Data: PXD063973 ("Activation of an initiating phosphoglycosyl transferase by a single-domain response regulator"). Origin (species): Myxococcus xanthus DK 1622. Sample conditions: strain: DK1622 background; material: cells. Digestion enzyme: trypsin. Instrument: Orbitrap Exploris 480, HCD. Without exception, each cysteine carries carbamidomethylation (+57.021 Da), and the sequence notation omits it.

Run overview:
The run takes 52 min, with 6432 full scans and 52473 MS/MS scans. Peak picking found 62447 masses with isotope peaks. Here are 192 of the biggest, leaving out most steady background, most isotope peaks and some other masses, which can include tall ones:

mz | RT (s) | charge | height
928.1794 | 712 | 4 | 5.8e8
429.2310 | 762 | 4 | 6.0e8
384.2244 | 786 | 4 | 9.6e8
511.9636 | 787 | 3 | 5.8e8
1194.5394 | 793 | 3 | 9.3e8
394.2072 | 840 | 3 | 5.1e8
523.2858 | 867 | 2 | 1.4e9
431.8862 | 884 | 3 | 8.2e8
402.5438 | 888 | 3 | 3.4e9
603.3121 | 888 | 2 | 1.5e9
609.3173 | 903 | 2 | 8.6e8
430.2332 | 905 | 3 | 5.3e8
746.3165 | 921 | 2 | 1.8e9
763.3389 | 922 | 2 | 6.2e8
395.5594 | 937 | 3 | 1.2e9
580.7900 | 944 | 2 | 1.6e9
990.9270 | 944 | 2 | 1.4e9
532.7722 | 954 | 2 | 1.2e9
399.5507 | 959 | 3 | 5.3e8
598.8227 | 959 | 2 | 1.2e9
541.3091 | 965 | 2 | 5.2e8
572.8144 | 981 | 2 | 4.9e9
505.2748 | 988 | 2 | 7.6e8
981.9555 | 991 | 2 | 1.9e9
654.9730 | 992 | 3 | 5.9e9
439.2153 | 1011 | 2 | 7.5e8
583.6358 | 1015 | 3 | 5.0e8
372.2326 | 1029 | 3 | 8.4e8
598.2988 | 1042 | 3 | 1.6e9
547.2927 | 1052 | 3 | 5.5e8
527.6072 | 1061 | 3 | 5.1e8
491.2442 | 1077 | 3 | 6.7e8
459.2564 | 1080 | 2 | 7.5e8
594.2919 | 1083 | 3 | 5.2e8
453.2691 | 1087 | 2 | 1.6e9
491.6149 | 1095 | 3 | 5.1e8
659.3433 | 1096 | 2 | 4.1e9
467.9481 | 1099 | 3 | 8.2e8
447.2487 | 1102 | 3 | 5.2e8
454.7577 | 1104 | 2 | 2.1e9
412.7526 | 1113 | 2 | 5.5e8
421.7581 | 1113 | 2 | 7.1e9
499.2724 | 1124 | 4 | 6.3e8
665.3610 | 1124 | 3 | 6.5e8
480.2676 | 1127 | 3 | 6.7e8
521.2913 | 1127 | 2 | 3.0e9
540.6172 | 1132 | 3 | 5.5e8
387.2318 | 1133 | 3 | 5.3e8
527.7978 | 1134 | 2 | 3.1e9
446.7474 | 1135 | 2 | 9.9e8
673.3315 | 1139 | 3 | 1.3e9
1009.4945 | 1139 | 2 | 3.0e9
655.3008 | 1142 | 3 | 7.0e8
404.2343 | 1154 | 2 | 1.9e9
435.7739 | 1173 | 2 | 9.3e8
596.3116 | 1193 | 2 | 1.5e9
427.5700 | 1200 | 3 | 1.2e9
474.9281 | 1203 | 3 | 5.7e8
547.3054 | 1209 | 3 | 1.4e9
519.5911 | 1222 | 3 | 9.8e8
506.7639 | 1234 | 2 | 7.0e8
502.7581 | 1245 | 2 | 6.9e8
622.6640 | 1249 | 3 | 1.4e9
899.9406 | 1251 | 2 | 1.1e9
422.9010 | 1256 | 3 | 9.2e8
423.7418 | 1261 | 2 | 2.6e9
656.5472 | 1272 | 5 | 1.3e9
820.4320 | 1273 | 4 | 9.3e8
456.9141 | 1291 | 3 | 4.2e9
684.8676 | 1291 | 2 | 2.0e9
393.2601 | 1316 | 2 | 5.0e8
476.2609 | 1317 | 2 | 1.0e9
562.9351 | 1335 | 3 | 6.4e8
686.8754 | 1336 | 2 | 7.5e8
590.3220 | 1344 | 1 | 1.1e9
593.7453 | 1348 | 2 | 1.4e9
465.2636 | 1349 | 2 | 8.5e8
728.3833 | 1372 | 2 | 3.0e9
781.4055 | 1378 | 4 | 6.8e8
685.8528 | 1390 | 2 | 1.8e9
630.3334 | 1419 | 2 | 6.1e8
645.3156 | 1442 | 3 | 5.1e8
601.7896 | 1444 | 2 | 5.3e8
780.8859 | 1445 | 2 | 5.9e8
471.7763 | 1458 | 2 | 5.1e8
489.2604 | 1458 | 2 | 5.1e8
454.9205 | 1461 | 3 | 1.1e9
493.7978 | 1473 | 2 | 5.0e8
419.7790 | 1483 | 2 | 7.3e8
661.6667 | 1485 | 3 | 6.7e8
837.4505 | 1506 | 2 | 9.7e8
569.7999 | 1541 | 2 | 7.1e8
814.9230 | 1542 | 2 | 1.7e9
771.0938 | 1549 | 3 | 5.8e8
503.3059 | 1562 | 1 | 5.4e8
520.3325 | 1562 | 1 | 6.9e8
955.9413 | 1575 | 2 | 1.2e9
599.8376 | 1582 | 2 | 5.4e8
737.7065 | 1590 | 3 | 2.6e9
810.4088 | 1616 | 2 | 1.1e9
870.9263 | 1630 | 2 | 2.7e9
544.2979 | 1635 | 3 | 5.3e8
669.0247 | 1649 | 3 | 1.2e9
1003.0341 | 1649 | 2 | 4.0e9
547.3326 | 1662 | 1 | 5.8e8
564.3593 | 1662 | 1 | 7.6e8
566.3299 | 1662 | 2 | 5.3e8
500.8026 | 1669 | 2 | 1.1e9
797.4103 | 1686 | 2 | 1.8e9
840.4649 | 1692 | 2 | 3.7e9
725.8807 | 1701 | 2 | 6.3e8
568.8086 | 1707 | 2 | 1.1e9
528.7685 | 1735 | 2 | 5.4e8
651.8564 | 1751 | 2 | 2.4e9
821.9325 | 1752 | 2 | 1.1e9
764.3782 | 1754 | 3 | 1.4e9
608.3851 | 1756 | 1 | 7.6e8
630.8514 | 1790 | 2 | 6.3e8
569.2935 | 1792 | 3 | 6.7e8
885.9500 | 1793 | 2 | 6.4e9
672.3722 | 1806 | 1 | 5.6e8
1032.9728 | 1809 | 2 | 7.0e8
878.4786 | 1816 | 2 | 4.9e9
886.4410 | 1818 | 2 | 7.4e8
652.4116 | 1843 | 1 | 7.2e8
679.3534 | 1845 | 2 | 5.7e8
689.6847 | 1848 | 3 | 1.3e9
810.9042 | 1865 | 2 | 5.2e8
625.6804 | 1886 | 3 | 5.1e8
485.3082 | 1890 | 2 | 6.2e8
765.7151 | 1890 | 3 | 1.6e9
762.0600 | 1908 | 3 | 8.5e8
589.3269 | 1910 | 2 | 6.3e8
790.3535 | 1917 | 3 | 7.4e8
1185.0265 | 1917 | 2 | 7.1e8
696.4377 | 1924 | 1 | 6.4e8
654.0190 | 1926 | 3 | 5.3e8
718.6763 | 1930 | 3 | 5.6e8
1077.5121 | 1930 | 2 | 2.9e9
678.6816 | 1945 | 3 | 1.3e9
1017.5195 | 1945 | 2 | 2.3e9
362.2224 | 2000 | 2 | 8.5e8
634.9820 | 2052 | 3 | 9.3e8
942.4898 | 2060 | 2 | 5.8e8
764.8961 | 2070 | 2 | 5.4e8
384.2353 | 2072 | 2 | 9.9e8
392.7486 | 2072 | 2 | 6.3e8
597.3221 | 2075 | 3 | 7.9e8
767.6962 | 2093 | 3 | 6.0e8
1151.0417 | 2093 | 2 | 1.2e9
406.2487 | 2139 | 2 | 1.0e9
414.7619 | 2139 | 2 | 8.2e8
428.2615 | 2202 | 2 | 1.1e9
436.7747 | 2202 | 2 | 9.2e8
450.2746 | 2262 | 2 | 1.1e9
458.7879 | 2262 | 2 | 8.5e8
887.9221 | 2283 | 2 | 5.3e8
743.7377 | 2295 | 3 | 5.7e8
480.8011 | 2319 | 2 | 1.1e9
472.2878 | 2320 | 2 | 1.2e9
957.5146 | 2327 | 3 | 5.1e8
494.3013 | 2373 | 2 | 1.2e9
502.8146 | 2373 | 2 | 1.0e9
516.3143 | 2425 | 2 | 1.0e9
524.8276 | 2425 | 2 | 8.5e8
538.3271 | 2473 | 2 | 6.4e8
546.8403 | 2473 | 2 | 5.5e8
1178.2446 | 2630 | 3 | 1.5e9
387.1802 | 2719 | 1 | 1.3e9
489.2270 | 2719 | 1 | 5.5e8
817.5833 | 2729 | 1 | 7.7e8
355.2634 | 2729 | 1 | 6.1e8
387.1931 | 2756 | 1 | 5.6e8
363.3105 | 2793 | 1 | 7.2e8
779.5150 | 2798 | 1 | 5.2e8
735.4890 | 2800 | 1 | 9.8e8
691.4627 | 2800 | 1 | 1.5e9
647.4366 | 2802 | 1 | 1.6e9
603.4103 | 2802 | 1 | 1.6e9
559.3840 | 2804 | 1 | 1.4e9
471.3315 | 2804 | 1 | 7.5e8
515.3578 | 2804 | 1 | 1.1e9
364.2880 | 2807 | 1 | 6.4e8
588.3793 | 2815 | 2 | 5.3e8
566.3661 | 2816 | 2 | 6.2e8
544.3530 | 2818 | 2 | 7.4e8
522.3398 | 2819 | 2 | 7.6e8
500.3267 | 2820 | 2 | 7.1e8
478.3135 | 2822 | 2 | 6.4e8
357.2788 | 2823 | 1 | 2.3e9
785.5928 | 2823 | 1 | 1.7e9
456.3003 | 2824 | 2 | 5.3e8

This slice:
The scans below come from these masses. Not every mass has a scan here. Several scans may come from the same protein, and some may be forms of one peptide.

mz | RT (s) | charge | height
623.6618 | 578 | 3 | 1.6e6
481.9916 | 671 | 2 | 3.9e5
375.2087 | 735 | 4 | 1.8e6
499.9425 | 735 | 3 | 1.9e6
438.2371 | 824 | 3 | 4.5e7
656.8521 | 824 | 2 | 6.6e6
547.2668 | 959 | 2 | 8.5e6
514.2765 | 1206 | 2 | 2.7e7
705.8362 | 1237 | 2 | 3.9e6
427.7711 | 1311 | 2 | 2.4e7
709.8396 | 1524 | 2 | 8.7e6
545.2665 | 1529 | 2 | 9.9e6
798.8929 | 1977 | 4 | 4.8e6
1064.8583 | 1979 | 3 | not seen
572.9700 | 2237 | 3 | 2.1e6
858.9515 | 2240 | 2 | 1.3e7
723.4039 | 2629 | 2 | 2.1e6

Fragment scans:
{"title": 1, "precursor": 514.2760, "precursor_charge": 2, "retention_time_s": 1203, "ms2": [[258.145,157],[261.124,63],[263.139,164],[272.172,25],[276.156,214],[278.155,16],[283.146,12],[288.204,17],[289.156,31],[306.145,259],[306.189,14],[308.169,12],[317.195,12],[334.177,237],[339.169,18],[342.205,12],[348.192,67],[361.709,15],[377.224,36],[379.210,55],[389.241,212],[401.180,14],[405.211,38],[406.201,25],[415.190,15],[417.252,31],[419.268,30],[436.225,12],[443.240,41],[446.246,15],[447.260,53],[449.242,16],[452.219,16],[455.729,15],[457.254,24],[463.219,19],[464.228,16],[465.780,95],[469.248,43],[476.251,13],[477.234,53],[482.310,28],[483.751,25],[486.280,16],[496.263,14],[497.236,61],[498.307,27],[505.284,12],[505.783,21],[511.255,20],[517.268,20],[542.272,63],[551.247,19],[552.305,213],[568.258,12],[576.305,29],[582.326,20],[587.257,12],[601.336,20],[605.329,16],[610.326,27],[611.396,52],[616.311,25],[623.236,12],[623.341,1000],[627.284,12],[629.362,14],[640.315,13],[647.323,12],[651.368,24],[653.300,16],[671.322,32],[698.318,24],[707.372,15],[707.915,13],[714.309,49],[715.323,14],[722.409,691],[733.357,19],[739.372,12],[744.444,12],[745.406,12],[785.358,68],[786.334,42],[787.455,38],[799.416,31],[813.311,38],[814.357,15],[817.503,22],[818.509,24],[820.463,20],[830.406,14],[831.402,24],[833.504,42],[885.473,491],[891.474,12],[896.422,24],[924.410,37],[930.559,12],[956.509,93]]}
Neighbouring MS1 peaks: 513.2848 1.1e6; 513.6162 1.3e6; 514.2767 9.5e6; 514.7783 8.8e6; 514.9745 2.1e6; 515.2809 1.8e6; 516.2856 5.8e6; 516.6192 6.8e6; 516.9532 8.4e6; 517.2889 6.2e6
Putative IDs: {"AAYVAYIEK": "confident, 99%"}
From: Peptidase, M13 (Neprilysin) family (MXAN_3160, Q1D7L0)
Ions assigned: 258.145 (y2-H2O) | 263.139 (internal YV) | 276.156 (y2) | 306.145 (b3) | 334.177 (internal AYV) | 348.192 (internal AYI) | 361.709 (y6²⁺) | 389.241 (y3) | 405.211 (b4) | 443.240 (y7²⁺) | 447.260 (internal VAYI) | 476.251 (b5) | 477.234 (internal AYIE) | 552.305 (y4) | 605.329 (y5-H2O) | 623.341 (y5) | 722.409 (y6) | 885.473 (y7) | 956.509 (y8)

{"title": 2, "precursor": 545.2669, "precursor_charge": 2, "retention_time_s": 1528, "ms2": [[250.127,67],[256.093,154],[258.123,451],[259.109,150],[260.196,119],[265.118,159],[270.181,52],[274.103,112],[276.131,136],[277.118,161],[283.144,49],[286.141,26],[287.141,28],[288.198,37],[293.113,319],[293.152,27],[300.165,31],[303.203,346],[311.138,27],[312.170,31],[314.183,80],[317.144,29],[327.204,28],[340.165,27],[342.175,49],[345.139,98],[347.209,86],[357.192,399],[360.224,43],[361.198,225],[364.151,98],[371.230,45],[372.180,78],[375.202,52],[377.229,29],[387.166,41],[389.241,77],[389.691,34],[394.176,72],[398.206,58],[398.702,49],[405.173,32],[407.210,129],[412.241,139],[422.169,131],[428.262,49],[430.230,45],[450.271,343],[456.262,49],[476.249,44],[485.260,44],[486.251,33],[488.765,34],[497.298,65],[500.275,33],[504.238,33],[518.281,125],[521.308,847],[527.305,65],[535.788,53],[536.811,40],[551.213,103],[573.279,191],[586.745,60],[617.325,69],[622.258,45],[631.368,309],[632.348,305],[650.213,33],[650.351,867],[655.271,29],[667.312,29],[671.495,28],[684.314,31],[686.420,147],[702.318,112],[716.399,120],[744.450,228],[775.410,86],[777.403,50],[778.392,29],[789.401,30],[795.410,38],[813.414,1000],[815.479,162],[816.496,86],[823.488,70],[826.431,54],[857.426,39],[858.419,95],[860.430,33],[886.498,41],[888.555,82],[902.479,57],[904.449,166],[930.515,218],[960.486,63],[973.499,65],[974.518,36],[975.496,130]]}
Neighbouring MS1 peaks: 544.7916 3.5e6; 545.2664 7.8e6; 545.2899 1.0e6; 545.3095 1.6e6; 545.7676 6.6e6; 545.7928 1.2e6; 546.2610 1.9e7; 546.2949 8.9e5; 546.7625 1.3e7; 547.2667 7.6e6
Putative IDs: {"EFYEAFGVK": "confident, 99%"}
From: Peptidase, M13 (Neprilysin) family (MXAN_3160, Q1D7L0)
Ions assigned: 259.109 (b2-H2O) | 277.118 (b2) | 303.203 (y3) | 364.151 (internal YEA) | 375.202 (internal AFGV) | 398.206 (y7-H2O²⁺) | 398.702 (y7-NH3²⁺) | 407.210 (y7²⁺) | 422.169 (b3-H2O) | 450.271 (y4) | 521.308 (y5) | 551.213 (b4-H2O) | 650.351 (y6) | 795.410 (y7-H2O) | 813.414 (y7) | 960.486 (y8)

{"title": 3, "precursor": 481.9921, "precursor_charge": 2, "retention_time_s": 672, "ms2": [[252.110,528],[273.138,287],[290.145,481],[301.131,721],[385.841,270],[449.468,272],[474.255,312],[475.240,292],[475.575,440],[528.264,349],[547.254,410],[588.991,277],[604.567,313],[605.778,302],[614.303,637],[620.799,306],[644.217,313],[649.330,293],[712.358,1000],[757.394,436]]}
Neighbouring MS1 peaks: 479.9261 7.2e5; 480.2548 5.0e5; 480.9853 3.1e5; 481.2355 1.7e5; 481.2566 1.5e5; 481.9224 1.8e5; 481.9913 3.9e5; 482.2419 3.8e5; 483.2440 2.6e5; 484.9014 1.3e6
Putative IDs: unknown

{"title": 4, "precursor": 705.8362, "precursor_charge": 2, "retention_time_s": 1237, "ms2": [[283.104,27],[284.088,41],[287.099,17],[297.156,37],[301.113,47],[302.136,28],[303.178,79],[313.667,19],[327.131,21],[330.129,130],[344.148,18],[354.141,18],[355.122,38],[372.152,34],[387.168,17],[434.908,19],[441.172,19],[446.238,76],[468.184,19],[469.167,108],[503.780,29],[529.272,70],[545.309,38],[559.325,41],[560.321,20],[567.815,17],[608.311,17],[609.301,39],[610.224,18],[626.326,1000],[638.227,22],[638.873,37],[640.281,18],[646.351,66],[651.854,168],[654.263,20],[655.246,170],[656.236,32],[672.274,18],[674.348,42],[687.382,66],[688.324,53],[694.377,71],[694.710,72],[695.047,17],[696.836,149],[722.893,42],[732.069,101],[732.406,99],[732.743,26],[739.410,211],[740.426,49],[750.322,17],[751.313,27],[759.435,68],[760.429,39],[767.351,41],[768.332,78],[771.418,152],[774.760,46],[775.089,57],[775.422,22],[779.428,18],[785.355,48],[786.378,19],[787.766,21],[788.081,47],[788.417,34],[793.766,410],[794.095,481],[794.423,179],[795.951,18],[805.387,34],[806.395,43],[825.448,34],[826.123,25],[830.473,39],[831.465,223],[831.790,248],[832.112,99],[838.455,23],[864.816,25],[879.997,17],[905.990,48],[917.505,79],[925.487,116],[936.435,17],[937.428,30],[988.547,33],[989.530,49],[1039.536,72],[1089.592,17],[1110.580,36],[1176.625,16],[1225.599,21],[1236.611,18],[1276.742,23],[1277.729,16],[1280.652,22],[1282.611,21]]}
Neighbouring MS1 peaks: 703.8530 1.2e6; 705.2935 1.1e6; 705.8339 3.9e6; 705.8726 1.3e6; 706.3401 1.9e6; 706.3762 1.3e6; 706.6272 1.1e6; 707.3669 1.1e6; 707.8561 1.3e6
Putative IDs: {"QGDANWLPPEQR": "probable, 90%"}
From: Peptidase, M13 (Neprilysin) family (MXAN_3160, Q1D7L0)
Ions assigned: 283.104 (b3-H2O) | 284.088 (b3-NH3) | 301.113 (b3) | 303.178 (y2) | 354.141 (b4-H2O) | 355.122 (b4-NH3) | 372.152 (b4) | 468.184 (b5-H2O) | 469.167 (b5-NH3) | 529.272 (y4) | 608.311 (y5-H2O) | 609.301 (y5-NH3) | 626.326 (y5) | 654.263 (b6-H2O) | 655.246 (b6-NH3) | 672.274 (b6) | 696.836 (precursor-H2O²⁺) | 739.410 (y6) | 767.351 (b7-H2O) | 768.332 (b7-NH3) | 785.355 (b7) | 925.487 (y7) | 1039.536 (y8) | 1110.580 (y9) | 1225.599 (y10) | 1282.611 (y11)

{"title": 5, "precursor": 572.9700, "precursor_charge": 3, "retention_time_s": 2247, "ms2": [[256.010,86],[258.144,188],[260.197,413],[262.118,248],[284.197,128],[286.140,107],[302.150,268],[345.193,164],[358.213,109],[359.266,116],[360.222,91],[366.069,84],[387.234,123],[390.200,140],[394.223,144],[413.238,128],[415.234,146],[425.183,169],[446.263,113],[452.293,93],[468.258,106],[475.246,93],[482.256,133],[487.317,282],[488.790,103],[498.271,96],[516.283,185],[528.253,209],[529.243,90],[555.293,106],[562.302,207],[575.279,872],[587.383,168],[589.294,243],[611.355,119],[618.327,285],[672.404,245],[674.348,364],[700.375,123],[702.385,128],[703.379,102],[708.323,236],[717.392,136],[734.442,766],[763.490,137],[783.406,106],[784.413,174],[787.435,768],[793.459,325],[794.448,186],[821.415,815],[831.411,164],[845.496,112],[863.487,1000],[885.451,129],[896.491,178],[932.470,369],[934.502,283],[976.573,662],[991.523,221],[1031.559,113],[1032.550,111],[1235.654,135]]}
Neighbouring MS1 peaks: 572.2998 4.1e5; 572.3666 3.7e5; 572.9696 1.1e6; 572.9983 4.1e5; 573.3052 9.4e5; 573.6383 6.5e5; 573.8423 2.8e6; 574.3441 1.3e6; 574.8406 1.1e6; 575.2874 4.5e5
Putative IDs: {"EGVPVPFGIFVGQDQK": "confident, 99%"}
From: Peptidase, M13 (Neprilysin) family (MXAN_3160, Q1D7L0)
Ions assigned: 258.144 (a3) | 286.140 (b3) | 302.150 (internal PFG) | 390.200 (y3) | 415.234 (internal PFGI) | 498.271 (internal PVPFG) | 562.302 (internal PFGIF) | 575.279 (y5) | 611.355 (internal PVPFGI) | 618.327 (y11²⁺) | 674.348 (y6) | 783.406 (b8) | 821.415 (y7) | 896.491 (b9) | 934.502 (y8) | 991.523 (y9) | 1235.654 (y11)
Likely co-fragmented peptide: GIIEFVEVLK, 2+, precursor 573.84. Ions: 260.197 (y2) | 284.197 (b3) | 359.266 (y3) | 413.238 (b4) | 734.442 (y6) | 863.487 (y7) | 976.573 (y8)

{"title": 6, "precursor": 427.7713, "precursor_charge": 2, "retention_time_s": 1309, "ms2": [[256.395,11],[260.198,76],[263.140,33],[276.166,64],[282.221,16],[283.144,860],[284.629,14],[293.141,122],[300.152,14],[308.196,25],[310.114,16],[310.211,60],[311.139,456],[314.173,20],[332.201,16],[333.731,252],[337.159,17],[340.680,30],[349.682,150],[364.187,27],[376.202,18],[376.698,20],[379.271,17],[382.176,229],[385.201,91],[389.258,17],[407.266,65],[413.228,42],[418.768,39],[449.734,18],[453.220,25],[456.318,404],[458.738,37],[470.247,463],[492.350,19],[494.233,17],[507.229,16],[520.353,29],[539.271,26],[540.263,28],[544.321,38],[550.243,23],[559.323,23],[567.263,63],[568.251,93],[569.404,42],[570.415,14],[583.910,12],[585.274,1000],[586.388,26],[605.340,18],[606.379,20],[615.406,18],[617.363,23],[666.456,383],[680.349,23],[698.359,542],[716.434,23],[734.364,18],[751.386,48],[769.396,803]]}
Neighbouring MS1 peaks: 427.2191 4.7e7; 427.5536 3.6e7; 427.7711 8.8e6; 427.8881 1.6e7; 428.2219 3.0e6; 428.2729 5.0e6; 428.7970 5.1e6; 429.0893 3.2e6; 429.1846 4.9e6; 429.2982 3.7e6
Putative IDs: {"STPLPVIK": "likely, 65%"}
From: Peptidase, M13 (Neprilysin) family (MXAN_3160, Q1D7L0), if the peptide is right
Ions assigned: 260.198 (y2) | 333.731 (y6²⁺) | 418.768 (precursor-H2O²⁺) | 456.318 (y4) | 569.404 (y5) | 666.456 (y6)

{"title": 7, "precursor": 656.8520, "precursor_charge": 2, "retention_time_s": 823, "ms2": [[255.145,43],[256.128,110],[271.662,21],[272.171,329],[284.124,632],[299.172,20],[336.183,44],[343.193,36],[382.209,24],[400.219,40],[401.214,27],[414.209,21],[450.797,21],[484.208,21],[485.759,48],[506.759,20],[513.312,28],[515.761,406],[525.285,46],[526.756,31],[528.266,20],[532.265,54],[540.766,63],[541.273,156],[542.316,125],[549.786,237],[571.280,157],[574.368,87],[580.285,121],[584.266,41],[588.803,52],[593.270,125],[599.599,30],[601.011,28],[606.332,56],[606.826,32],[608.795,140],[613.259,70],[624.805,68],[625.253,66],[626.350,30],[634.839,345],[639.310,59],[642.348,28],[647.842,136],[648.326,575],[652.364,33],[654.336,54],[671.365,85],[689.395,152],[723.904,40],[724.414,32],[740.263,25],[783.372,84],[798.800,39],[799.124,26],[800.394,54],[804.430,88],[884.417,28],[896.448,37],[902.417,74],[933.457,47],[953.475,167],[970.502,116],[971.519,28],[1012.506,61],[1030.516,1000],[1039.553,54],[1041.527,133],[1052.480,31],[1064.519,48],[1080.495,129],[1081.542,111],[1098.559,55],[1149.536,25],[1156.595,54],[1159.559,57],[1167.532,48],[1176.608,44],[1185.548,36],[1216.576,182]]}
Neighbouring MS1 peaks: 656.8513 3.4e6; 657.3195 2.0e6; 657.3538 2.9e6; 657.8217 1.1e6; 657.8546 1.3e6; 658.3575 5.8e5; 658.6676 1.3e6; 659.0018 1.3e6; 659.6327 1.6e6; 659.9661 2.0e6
Putative IDs: {"TLQGLEENRPR": "confident, 99%"}
From: Peptidase, M13 (Neprilysin) family (MXAN_3160, Q1D7L0)
Ions assigned: 255.145 (y2-NH3) | 272.171 (y2) | 299.172 (internal LQG) | 336.183 (y5²⁺) | 343.193 (b3) | 382.209 (b4-H2O) | 400.219 (b4) | 485.759 (y8²⁺) | 513.312 (b5) | 525.285 (y4-NH3) | 541.273 (y9-NH3²⁺) | 542.316 (y4) | 549.786 (y9²⁺) | 606.332 (y10²⁺) | 642.348 (b6) | 647.842 (precursor-H2O²⁺) | 654.336 (y5-NH3) | 671.365 (y5) | 783.372 (y6-NH3) | 800.394 (y6) | 896.448 (y7-NH3) | 953.475 (y8-NH3) | 970.502 (y8) | 1041.527 (b9) | 1081.542 (y9-NH3) | 1098.559 (y9)

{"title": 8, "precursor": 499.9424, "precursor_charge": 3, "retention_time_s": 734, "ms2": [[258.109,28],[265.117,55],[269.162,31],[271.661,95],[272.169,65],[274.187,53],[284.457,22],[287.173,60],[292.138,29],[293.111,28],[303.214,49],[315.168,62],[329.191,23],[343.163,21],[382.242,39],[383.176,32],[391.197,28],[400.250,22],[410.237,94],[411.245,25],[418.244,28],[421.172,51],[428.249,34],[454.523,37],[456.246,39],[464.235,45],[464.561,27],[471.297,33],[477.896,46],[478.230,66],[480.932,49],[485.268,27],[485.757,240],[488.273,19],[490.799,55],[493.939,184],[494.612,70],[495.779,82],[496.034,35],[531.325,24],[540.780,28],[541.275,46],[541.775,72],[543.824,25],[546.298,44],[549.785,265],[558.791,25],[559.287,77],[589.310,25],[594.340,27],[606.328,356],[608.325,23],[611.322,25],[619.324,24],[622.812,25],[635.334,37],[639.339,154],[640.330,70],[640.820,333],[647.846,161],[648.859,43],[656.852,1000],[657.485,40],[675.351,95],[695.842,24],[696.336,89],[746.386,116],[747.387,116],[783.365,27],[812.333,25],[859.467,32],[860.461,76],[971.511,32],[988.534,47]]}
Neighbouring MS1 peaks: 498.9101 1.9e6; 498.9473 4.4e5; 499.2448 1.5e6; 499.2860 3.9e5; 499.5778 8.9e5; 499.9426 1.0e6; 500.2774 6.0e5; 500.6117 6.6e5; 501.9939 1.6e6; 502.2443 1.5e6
Relative to scan 7, the neutral mass is about 185.12 Da heavier. Recurring here: that scan's y2, y8²⁺, y9²⁺ and y10²⁺.
Putative IDs: {"GKTLQGLEENRPR": "confident, 99%"}
From: Peptidase, M13 (Neprilysin) family (MXAN_3160, Q1D7L0)
Ions assigned: 269.162 (b3-H2O) | 271.661 (y4²⁺) | 272.169 (y2) | 287.173 (b3) | 382.242 (b4-H2O) | 411.245 (y3-NH3) | 480.932 (y12³⁺) | 485.757 (y8²⁺) | 493.939 (precursor-H2O³⁺) | 540.780 (y9-H2O²⁺) | 541.275 (y9-NH3²⁺) | 549.785 (y9²⁺) | 606.328 (y10²⁺) | 647.846 (y11-H2O²⁺) | 656.852 (y11²⁺)

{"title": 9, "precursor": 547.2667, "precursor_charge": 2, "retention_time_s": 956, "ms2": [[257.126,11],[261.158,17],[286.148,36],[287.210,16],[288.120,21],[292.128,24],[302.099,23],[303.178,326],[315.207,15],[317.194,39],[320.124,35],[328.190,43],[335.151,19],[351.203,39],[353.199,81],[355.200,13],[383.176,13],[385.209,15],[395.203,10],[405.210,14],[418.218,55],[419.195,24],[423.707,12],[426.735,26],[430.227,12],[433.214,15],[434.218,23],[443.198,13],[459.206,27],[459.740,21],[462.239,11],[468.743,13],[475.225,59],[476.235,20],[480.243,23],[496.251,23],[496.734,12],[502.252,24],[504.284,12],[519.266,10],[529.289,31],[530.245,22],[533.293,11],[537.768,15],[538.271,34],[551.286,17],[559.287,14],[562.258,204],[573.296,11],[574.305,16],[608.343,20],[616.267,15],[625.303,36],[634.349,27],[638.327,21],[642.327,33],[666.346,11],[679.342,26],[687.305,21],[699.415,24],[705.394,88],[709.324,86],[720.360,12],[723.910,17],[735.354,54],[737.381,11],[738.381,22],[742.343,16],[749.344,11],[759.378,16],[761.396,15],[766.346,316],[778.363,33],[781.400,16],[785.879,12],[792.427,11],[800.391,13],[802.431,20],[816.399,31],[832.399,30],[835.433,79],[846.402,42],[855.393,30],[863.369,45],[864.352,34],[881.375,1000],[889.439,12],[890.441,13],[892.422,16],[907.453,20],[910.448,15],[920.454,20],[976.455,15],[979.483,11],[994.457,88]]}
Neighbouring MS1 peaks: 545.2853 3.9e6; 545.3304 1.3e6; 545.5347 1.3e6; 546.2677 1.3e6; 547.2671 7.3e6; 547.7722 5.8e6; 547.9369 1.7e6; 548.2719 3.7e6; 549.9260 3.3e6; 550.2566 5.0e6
Putative IDs: {"VIDGFSGDQR": "confident, 99%"}
From: Peptidase, M13 (Neprilysin) family (MXAN_3160, Q1D7L0)
Ions assigned: 286.148 (y2-NH3) | 292.128 (internal GFS) | 303.178 (y2) | 320.124 (internal DGF) | 328.190 (b3) | 385.209 (b4) | 475.225 (y4) | 562.258 (y5) | 709.324 (y6) | 766.346 (y7) | 863.369 (y8-H2O) | 864.352 (y8-NH3) | 881.375 (y8) | 976.455 (y9-H2O) | 994.457 (y9)

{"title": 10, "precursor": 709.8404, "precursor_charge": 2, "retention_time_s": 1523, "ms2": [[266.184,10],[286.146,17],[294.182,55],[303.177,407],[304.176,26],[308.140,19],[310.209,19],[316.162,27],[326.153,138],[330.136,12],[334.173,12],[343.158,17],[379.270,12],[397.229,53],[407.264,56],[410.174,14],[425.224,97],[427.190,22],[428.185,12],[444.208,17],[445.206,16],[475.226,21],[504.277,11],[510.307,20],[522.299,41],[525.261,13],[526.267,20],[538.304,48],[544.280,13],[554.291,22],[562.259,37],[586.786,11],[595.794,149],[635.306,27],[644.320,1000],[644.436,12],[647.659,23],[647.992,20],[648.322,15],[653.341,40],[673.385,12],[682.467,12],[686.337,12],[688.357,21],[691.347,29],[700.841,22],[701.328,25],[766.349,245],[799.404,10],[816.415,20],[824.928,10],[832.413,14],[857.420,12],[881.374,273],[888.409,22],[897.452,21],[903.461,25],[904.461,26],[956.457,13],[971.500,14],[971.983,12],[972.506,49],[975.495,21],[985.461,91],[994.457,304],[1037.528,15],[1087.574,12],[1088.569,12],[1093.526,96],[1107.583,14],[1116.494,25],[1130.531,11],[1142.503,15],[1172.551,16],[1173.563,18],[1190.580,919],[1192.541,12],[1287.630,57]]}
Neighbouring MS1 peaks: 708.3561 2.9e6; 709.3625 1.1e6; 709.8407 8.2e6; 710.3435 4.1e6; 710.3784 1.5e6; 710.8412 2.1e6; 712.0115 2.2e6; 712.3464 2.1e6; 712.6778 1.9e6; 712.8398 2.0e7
Against scan 9, the neutral mass is about 325.15 Da heavier. Shared peaks include scan 9's y2, y4, y5, y7, y8 and y9.
Putative IDs: {"MPPVIDGFSGDQR": "confident, 99%"}
From: Peptidase, M13 (Neprilysin) family (MXAN_3160, Q1D7L0)
Ions assigned: 294.182 (internal PPV) | 303.177 (y2) | 308.140 (b3-H2O) | 326.153 (b3) | 397.229 (a4) | 407.264 (internal PPVI) | 425.224 (b4) | 475.226 (y4) | 510.307 (a5) | 538.304 (b5) | 562.259 (y5) | 586.786 (y11-H2O²⁺) | 595.794 (y11²⁺) | 644.320 (y12²⁺) | 700.841 (precursor-H2O²⁺) | 701.328 (precursor-NH3²⁺) | 766.349 (y7) | 857.420 (b8) | 881.374 (y8) | 994.457 (y9) | 1093.526 (y10) | 1116.494 (b11) | 1173.563 (y11-NH3) | 1190.580 (y11) | 1287.630 (y12)

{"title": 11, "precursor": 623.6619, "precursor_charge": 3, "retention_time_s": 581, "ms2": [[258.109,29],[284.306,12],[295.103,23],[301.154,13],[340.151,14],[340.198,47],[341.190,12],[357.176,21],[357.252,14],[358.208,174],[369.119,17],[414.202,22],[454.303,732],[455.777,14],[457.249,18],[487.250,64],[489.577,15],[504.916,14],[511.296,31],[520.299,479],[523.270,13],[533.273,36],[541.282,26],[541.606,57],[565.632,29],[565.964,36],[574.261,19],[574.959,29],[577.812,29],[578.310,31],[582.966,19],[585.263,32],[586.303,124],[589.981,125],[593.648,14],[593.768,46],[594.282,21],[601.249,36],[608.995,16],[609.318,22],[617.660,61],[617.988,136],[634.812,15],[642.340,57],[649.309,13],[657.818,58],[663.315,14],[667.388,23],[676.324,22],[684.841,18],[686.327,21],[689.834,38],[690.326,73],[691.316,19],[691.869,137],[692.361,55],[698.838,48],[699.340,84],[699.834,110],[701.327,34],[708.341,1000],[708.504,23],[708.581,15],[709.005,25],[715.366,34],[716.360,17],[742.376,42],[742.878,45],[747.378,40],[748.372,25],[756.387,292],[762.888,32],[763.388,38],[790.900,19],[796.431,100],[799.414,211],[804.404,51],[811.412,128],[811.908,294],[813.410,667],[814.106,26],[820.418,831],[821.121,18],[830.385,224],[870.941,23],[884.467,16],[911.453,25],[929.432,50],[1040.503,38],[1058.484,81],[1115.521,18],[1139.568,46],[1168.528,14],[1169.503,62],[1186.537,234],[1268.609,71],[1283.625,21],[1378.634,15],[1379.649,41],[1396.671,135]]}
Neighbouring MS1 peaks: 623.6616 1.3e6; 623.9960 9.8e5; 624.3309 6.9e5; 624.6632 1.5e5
Putative IDs: no confident match

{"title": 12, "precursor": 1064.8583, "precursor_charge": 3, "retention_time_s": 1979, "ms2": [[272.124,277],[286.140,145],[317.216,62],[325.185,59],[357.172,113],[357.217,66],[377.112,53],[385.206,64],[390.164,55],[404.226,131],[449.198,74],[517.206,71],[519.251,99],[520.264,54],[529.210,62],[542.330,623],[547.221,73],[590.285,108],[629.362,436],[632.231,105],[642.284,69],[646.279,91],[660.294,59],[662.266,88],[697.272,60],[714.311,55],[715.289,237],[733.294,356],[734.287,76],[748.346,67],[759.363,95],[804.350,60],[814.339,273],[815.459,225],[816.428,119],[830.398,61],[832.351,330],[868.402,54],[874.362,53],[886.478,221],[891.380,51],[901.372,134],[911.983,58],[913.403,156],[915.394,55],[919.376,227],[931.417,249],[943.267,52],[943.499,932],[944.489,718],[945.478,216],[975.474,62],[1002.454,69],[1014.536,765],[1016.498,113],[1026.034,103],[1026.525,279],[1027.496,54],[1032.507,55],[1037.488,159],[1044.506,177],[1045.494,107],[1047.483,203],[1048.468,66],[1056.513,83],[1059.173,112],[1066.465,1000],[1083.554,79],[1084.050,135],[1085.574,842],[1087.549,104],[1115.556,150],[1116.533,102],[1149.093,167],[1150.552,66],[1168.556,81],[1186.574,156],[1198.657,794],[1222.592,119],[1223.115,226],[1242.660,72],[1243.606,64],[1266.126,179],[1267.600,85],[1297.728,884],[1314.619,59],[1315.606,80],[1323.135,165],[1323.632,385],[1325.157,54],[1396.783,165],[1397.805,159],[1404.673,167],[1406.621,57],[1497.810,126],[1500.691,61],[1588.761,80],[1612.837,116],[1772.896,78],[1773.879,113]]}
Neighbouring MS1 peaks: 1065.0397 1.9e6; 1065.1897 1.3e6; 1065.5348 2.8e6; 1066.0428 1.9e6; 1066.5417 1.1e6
Putative IDs: {"VGDLYNSFMDTQHIESLGLKPVSDELER": "probable, 90%"}
From: Peptidase, M13 (Neprilysin) family (MXAN_3160, Q1D7L0)
Ions assigned: 272.124 (b3) | 385.206 (b4) | 748.346 (y6) | 830.398 (y7-NH3) | 1026.034 (y18²⁺) | 1059.173 (precursor-NH3³⁺) | 1083.554 (y19²⁺) | 1084.050 (y19²⁺ iso1) | 1116.533 (b20-NH3²⁺) | 1149.093 (y20²⁺) | 1222.592 (y21²⁺) | 1223.115 (b22²⁺) | 1242.660 (y11) | 1266.126 (y22²⁺) | 1314.619 (y23-NH3²⁺) | 1315.606 (b24-NH3²⁺) | 1323.135 (y23²⁺) | 1323.632 (y23²⁺ iso1) | 1404.673 (y24²⁺) | 1500.691 (b27-H2O²⁺)
Likely co-fragmented peptide: GDIACDTVVLAAGAWSPQVAK, 2+, precursor 1065.04. Ions: 286.140 (b3) | 317.216 (y3) | 517.206 (b5) | 542.330 (y5) | 629.362 (y6) | 632.231 (b6) | 832.351 (b8) | 886.478 (y8) | 931.417 (b9) | 943.499 (y9) | 1014.536 (y10) | 1044.506 (b10) | 1085.574 (y11) | 1186.574 (b12) | 1198.657 (y12) | 1297.728 (y13) | 1396.783 (y14) | 1772.896 (y17)

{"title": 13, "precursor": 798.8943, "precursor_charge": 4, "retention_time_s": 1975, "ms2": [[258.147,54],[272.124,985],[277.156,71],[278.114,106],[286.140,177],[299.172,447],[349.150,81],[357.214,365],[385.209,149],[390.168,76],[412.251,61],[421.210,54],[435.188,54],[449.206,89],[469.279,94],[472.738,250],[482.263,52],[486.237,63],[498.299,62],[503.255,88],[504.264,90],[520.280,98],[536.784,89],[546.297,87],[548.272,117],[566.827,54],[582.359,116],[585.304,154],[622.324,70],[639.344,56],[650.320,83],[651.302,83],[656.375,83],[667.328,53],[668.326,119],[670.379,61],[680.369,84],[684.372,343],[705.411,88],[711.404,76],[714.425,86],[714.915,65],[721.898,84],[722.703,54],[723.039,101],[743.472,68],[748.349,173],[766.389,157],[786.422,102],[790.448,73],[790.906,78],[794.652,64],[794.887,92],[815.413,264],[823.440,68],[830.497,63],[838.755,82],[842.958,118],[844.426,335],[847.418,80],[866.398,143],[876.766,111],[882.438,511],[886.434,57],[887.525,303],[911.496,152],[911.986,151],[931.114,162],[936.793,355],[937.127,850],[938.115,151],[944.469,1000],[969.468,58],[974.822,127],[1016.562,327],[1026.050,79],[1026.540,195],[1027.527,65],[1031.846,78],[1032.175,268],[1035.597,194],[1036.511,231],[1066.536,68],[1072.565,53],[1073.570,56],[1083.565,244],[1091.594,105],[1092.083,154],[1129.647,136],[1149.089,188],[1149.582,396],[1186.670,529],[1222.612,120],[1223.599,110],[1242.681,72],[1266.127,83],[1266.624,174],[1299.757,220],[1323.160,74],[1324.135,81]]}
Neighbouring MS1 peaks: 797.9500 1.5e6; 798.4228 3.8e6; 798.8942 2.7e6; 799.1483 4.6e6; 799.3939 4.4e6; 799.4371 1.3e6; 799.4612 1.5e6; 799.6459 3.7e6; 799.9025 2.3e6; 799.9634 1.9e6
Same neutral mass as scan 12, in a different charge state and at about the same time. Shared peaks include that scan's y6, y11, y18²⁺, y19²⁺, y20²⁺, y21²⁺, y22²⁺ and y23²⁺.
Putative IDs: {"VGDLYNSFMDTQHIESLGLKPVSDELER": "confident, 99%"}
From: Peptidase, M13 (Neprilysin) family (MXAN_3160, Q1D7L0)
Ions assigned: 258.147 (internal SLG) | 272.124 (b3) | 277.156 (internal LY) | 278.114 (internal YN) | 286.140 (internal GDL) | 349.150 (internal NSF) | 357.214 (a4) | 385.209 (b4) | 449.206 (internal GDLY) | 472.738 (y8²⁺) | 520.280 (a5) | 536.784 (y9²⁺) | 546.297 (y4) | 548.272 (b5) | 684.372 (y18³⁺) | 721.898 (y13²⁺) | 722.703 (y19³⁺) | 723.039 (y19³⁺ iso1) | 748.349 (y6) | 766.389 (y20³⁺) | 786.422 (y14²⁺) | 794.652 (precursor-NH3⁴⁺) | 815.413 (y21³⁺) | 842.958 (y15²⁺) | 844.426 (y22³⁺) | 847.418 (y7) | 882.438 (y23³⁺) | 911.496 (y16²⁺) | 936.793 (y24³⁺) | 937.127 (y24³⁺ iso1) | 944.469 (y8) | 1026.050 (y18²⁺) | 1031.846 (y27³⁺) | 1032.175 (y27³⁺ iso1) | 1072.565 (y9) | 1073.570 (y9 iso1) | 1083.565 (y19²⁺) | 1149.089 (y20²⁺) | 1149.582 (y20²⁺ iso1) | 1222.612 (y21²⁺) | 1242.681 (y11) | 1266.127 (y22²⁺) | 1266.624 (b23²⁺) | 1323.160 (y23²⁺) | 1324.135 (b24²⁺)
Likely co-fragmented peptide: GIQLGLEGSGVELVVK, 2+, precursor 799.46. Ions: 299.172 (b3) | 469.279 (b5) | 582.359 (b6) | 711.404 (b7) | 743.472 (y7) | 830.497 (y8) | 887.525 (y9) | 1016.562 (y10) | 1129.647 (y11) | 1186.670 (y12) | 1299.757 (y13)

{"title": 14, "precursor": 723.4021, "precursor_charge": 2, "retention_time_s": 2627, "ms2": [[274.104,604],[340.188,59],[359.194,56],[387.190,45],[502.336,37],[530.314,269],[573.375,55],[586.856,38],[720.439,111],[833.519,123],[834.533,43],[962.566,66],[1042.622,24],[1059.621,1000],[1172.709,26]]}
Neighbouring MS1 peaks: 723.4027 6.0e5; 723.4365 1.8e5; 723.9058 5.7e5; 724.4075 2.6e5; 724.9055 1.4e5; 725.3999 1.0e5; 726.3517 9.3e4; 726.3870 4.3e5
Putative IDs: {"SDALPELFATLLR": "confident, 99%"}
From: Peptidase, M13 (Neprilysin) family (MXAN_3160, Q1D7L0)
Ions assigned: 274.104 (b3) | 340.188 (internal LPE) | 359.194 (a4) | 387.190 (b4) | 502.336 (y4) | 530.314 (y9²⁺) | 573.375 (y5) | 586.856 (y10²⁺) | 720.439 (y6) | 833.519 (y7) | 962.566 (y8) | 1059.621 (y9) | 1172.709 (y10)

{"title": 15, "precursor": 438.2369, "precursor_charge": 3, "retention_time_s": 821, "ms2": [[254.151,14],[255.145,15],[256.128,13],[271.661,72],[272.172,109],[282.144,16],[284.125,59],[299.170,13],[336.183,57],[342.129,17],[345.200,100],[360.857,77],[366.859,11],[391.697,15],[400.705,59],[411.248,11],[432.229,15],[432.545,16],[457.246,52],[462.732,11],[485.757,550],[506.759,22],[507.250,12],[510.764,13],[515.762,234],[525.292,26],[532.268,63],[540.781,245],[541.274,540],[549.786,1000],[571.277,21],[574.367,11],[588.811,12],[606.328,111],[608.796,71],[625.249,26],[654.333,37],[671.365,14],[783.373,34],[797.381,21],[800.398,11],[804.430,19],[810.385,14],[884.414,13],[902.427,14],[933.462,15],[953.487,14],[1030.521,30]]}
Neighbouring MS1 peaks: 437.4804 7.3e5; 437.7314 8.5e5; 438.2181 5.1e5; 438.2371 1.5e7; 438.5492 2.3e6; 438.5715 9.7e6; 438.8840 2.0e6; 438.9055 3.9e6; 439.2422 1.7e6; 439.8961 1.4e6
Same neutral mass as scan 7, at another charge and at about the same time. Recurring here: scan 7's y2, y5, y5²⁺, y6, y8²⁺, y9²⁺ and y10²⁺.
Putative IDs: {"TLQGLEENRPR": "confident, 99%"}
From: Peptidase, M13 (Neprilysin) family (MXAN_3160, Q1D7L0)
Ions assigned: 255.145 (y2-NH3) | 271.661 (y4²⁺) | 272.172 (y2) | 299.170 (internal LQG) | 336.183 (y5²⁺) | 366.859 (y9³⁺) | 391.697 (y6-H2O²⁺) | 400.705 (y6²⁺) | 411.248 (y3-NH3) | 457.246 (y7²⁺) | 485.757 (y8²⁺) | 525.292 (y4-NH3) | 540.781 (y9-H2O²⁺) | 541.274 (y9-NH3²⁺) | 549.786 (y9²⁺) | 606.328 (y10²⁺) | 654.333 (y5-NH3) | 671.365 (y5) | 783.373 (y6-NH3) | 800.398 (y6) | 953.487 (y8-NH3)

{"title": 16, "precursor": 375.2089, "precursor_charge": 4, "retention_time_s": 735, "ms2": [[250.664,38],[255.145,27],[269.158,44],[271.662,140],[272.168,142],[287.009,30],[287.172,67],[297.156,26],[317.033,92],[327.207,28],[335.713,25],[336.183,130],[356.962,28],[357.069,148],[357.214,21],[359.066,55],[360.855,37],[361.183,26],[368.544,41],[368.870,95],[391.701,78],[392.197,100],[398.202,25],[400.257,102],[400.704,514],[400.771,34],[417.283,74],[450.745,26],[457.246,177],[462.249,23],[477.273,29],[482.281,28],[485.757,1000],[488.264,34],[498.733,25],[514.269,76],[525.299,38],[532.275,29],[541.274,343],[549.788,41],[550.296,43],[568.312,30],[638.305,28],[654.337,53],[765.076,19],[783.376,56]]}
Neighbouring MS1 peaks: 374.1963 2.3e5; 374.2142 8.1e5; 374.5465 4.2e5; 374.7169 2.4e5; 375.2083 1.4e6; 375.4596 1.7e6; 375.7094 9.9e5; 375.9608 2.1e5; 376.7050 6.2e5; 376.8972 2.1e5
Same neutral mass as scan 8, in a different charge state and at about the same time. Shared peaks include scan 8's b3, y2, y4²⁺, y8²⁺ and y9²⁺.
Putative IDs: {"GKTLQGLEENRPR": "confident, 99%"}
From: Peptidase, M13 (Neprilysin) family (MXAN_3160, Q1D7L0)
Ions assigned: 255.145 (y2-NH3) | 269.158 (b3-H2O) | 271.662 (y4²⁺) | 272.168 (y2) | 287.172 (b3) | 336.183 (y5²⁺) | 391.701 (y6-H2O²⁺) | 400.257 (b4) | 400.704 (y6²⁺) | 457.246 (y7²⁺) | 485.757 (y8²⁺) | 541.274 (y9-NH3²⁺) | 549.788 (y9²⁺) | 568.312 (b6-NH3) | 654.337 (y5-NH3) | 783.376 (y6-NH3)

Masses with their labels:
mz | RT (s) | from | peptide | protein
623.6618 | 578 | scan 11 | unassigned | -
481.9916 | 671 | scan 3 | unassigned | -
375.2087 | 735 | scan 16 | GKTLQGLEENRPR | Peptidase, M13 (Neprilysin) family (Q1D7L0)
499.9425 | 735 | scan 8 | GKTLQGLEENRPR | Peptidase, M13 (Neprilysin) family (Q1D7L0)
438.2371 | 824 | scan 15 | TLQGLEENRPR | Peptidase, M13 (Neprilysin) family (Q1D7L0)
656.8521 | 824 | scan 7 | TLQGLEENRPR | Peptidase, M13 (Neprilysin) family (Q1D7L0)
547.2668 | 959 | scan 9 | VIDGFSGDQR | Peptidase, M13 (Neprilysin) family (Q1D7L0)
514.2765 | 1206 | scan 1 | AAYVAYIEK | Peptidase, M13 (Neprilysin) family (Q1D7L0)
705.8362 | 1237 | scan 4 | QGDANWLPPEQR | Peptidase, M13 (Neprilysin) family (Q1D7L0)
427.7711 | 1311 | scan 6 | STPLPVIK (uncertain) | Peptidase, M13 (Neprilysin) family (Q1D7L0), if the peptide is right
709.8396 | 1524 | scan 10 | MPPVIDGFSGDQR | Peptidase, M13 (Neprilysin) family (Q1D7L0)
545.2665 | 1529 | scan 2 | EFYEAFGVK | Peptidase, M13 (Neprilysin) family (Q1D7L0)
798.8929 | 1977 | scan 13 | VGDLYNSFMDTQHIESLGLKPVSDELER | Peptidase, M13 (Neprilysin) family (Q1D7L0)
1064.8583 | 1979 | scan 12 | VGDLYNSFMDTQHIESLGLKPVSDELER | Peptidase, M13 (Neprilysin) family (Q1D7L0)
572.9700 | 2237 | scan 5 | EGVPVPFGIFVGQDQK | Peptidase, M13 (Neprilysin) family (Q1D7L0)
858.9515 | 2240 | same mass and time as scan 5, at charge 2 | EGVPVPFGIFVGQDQK | Peptidase, M13 (Neprilysin) family (Q1D7L0)
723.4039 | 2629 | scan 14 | SDALPELFATLLR | Peptidase, M13 (Neprilysin) family (Q1D7L0)

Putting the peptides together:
- Scans 1, 2, 4, 5, 7, 8, 9, 10, 12, 13, 14, 15 and 16: 10 peptides of Peptidase, M13 (Neprilysin) family (MXAN_3160, Q1D7L0). These scans cover residues 130-157, 164-192, 226-234, 359-371, 624-636 and 679-699 of its 703 residues. Scan 6 may belong here too.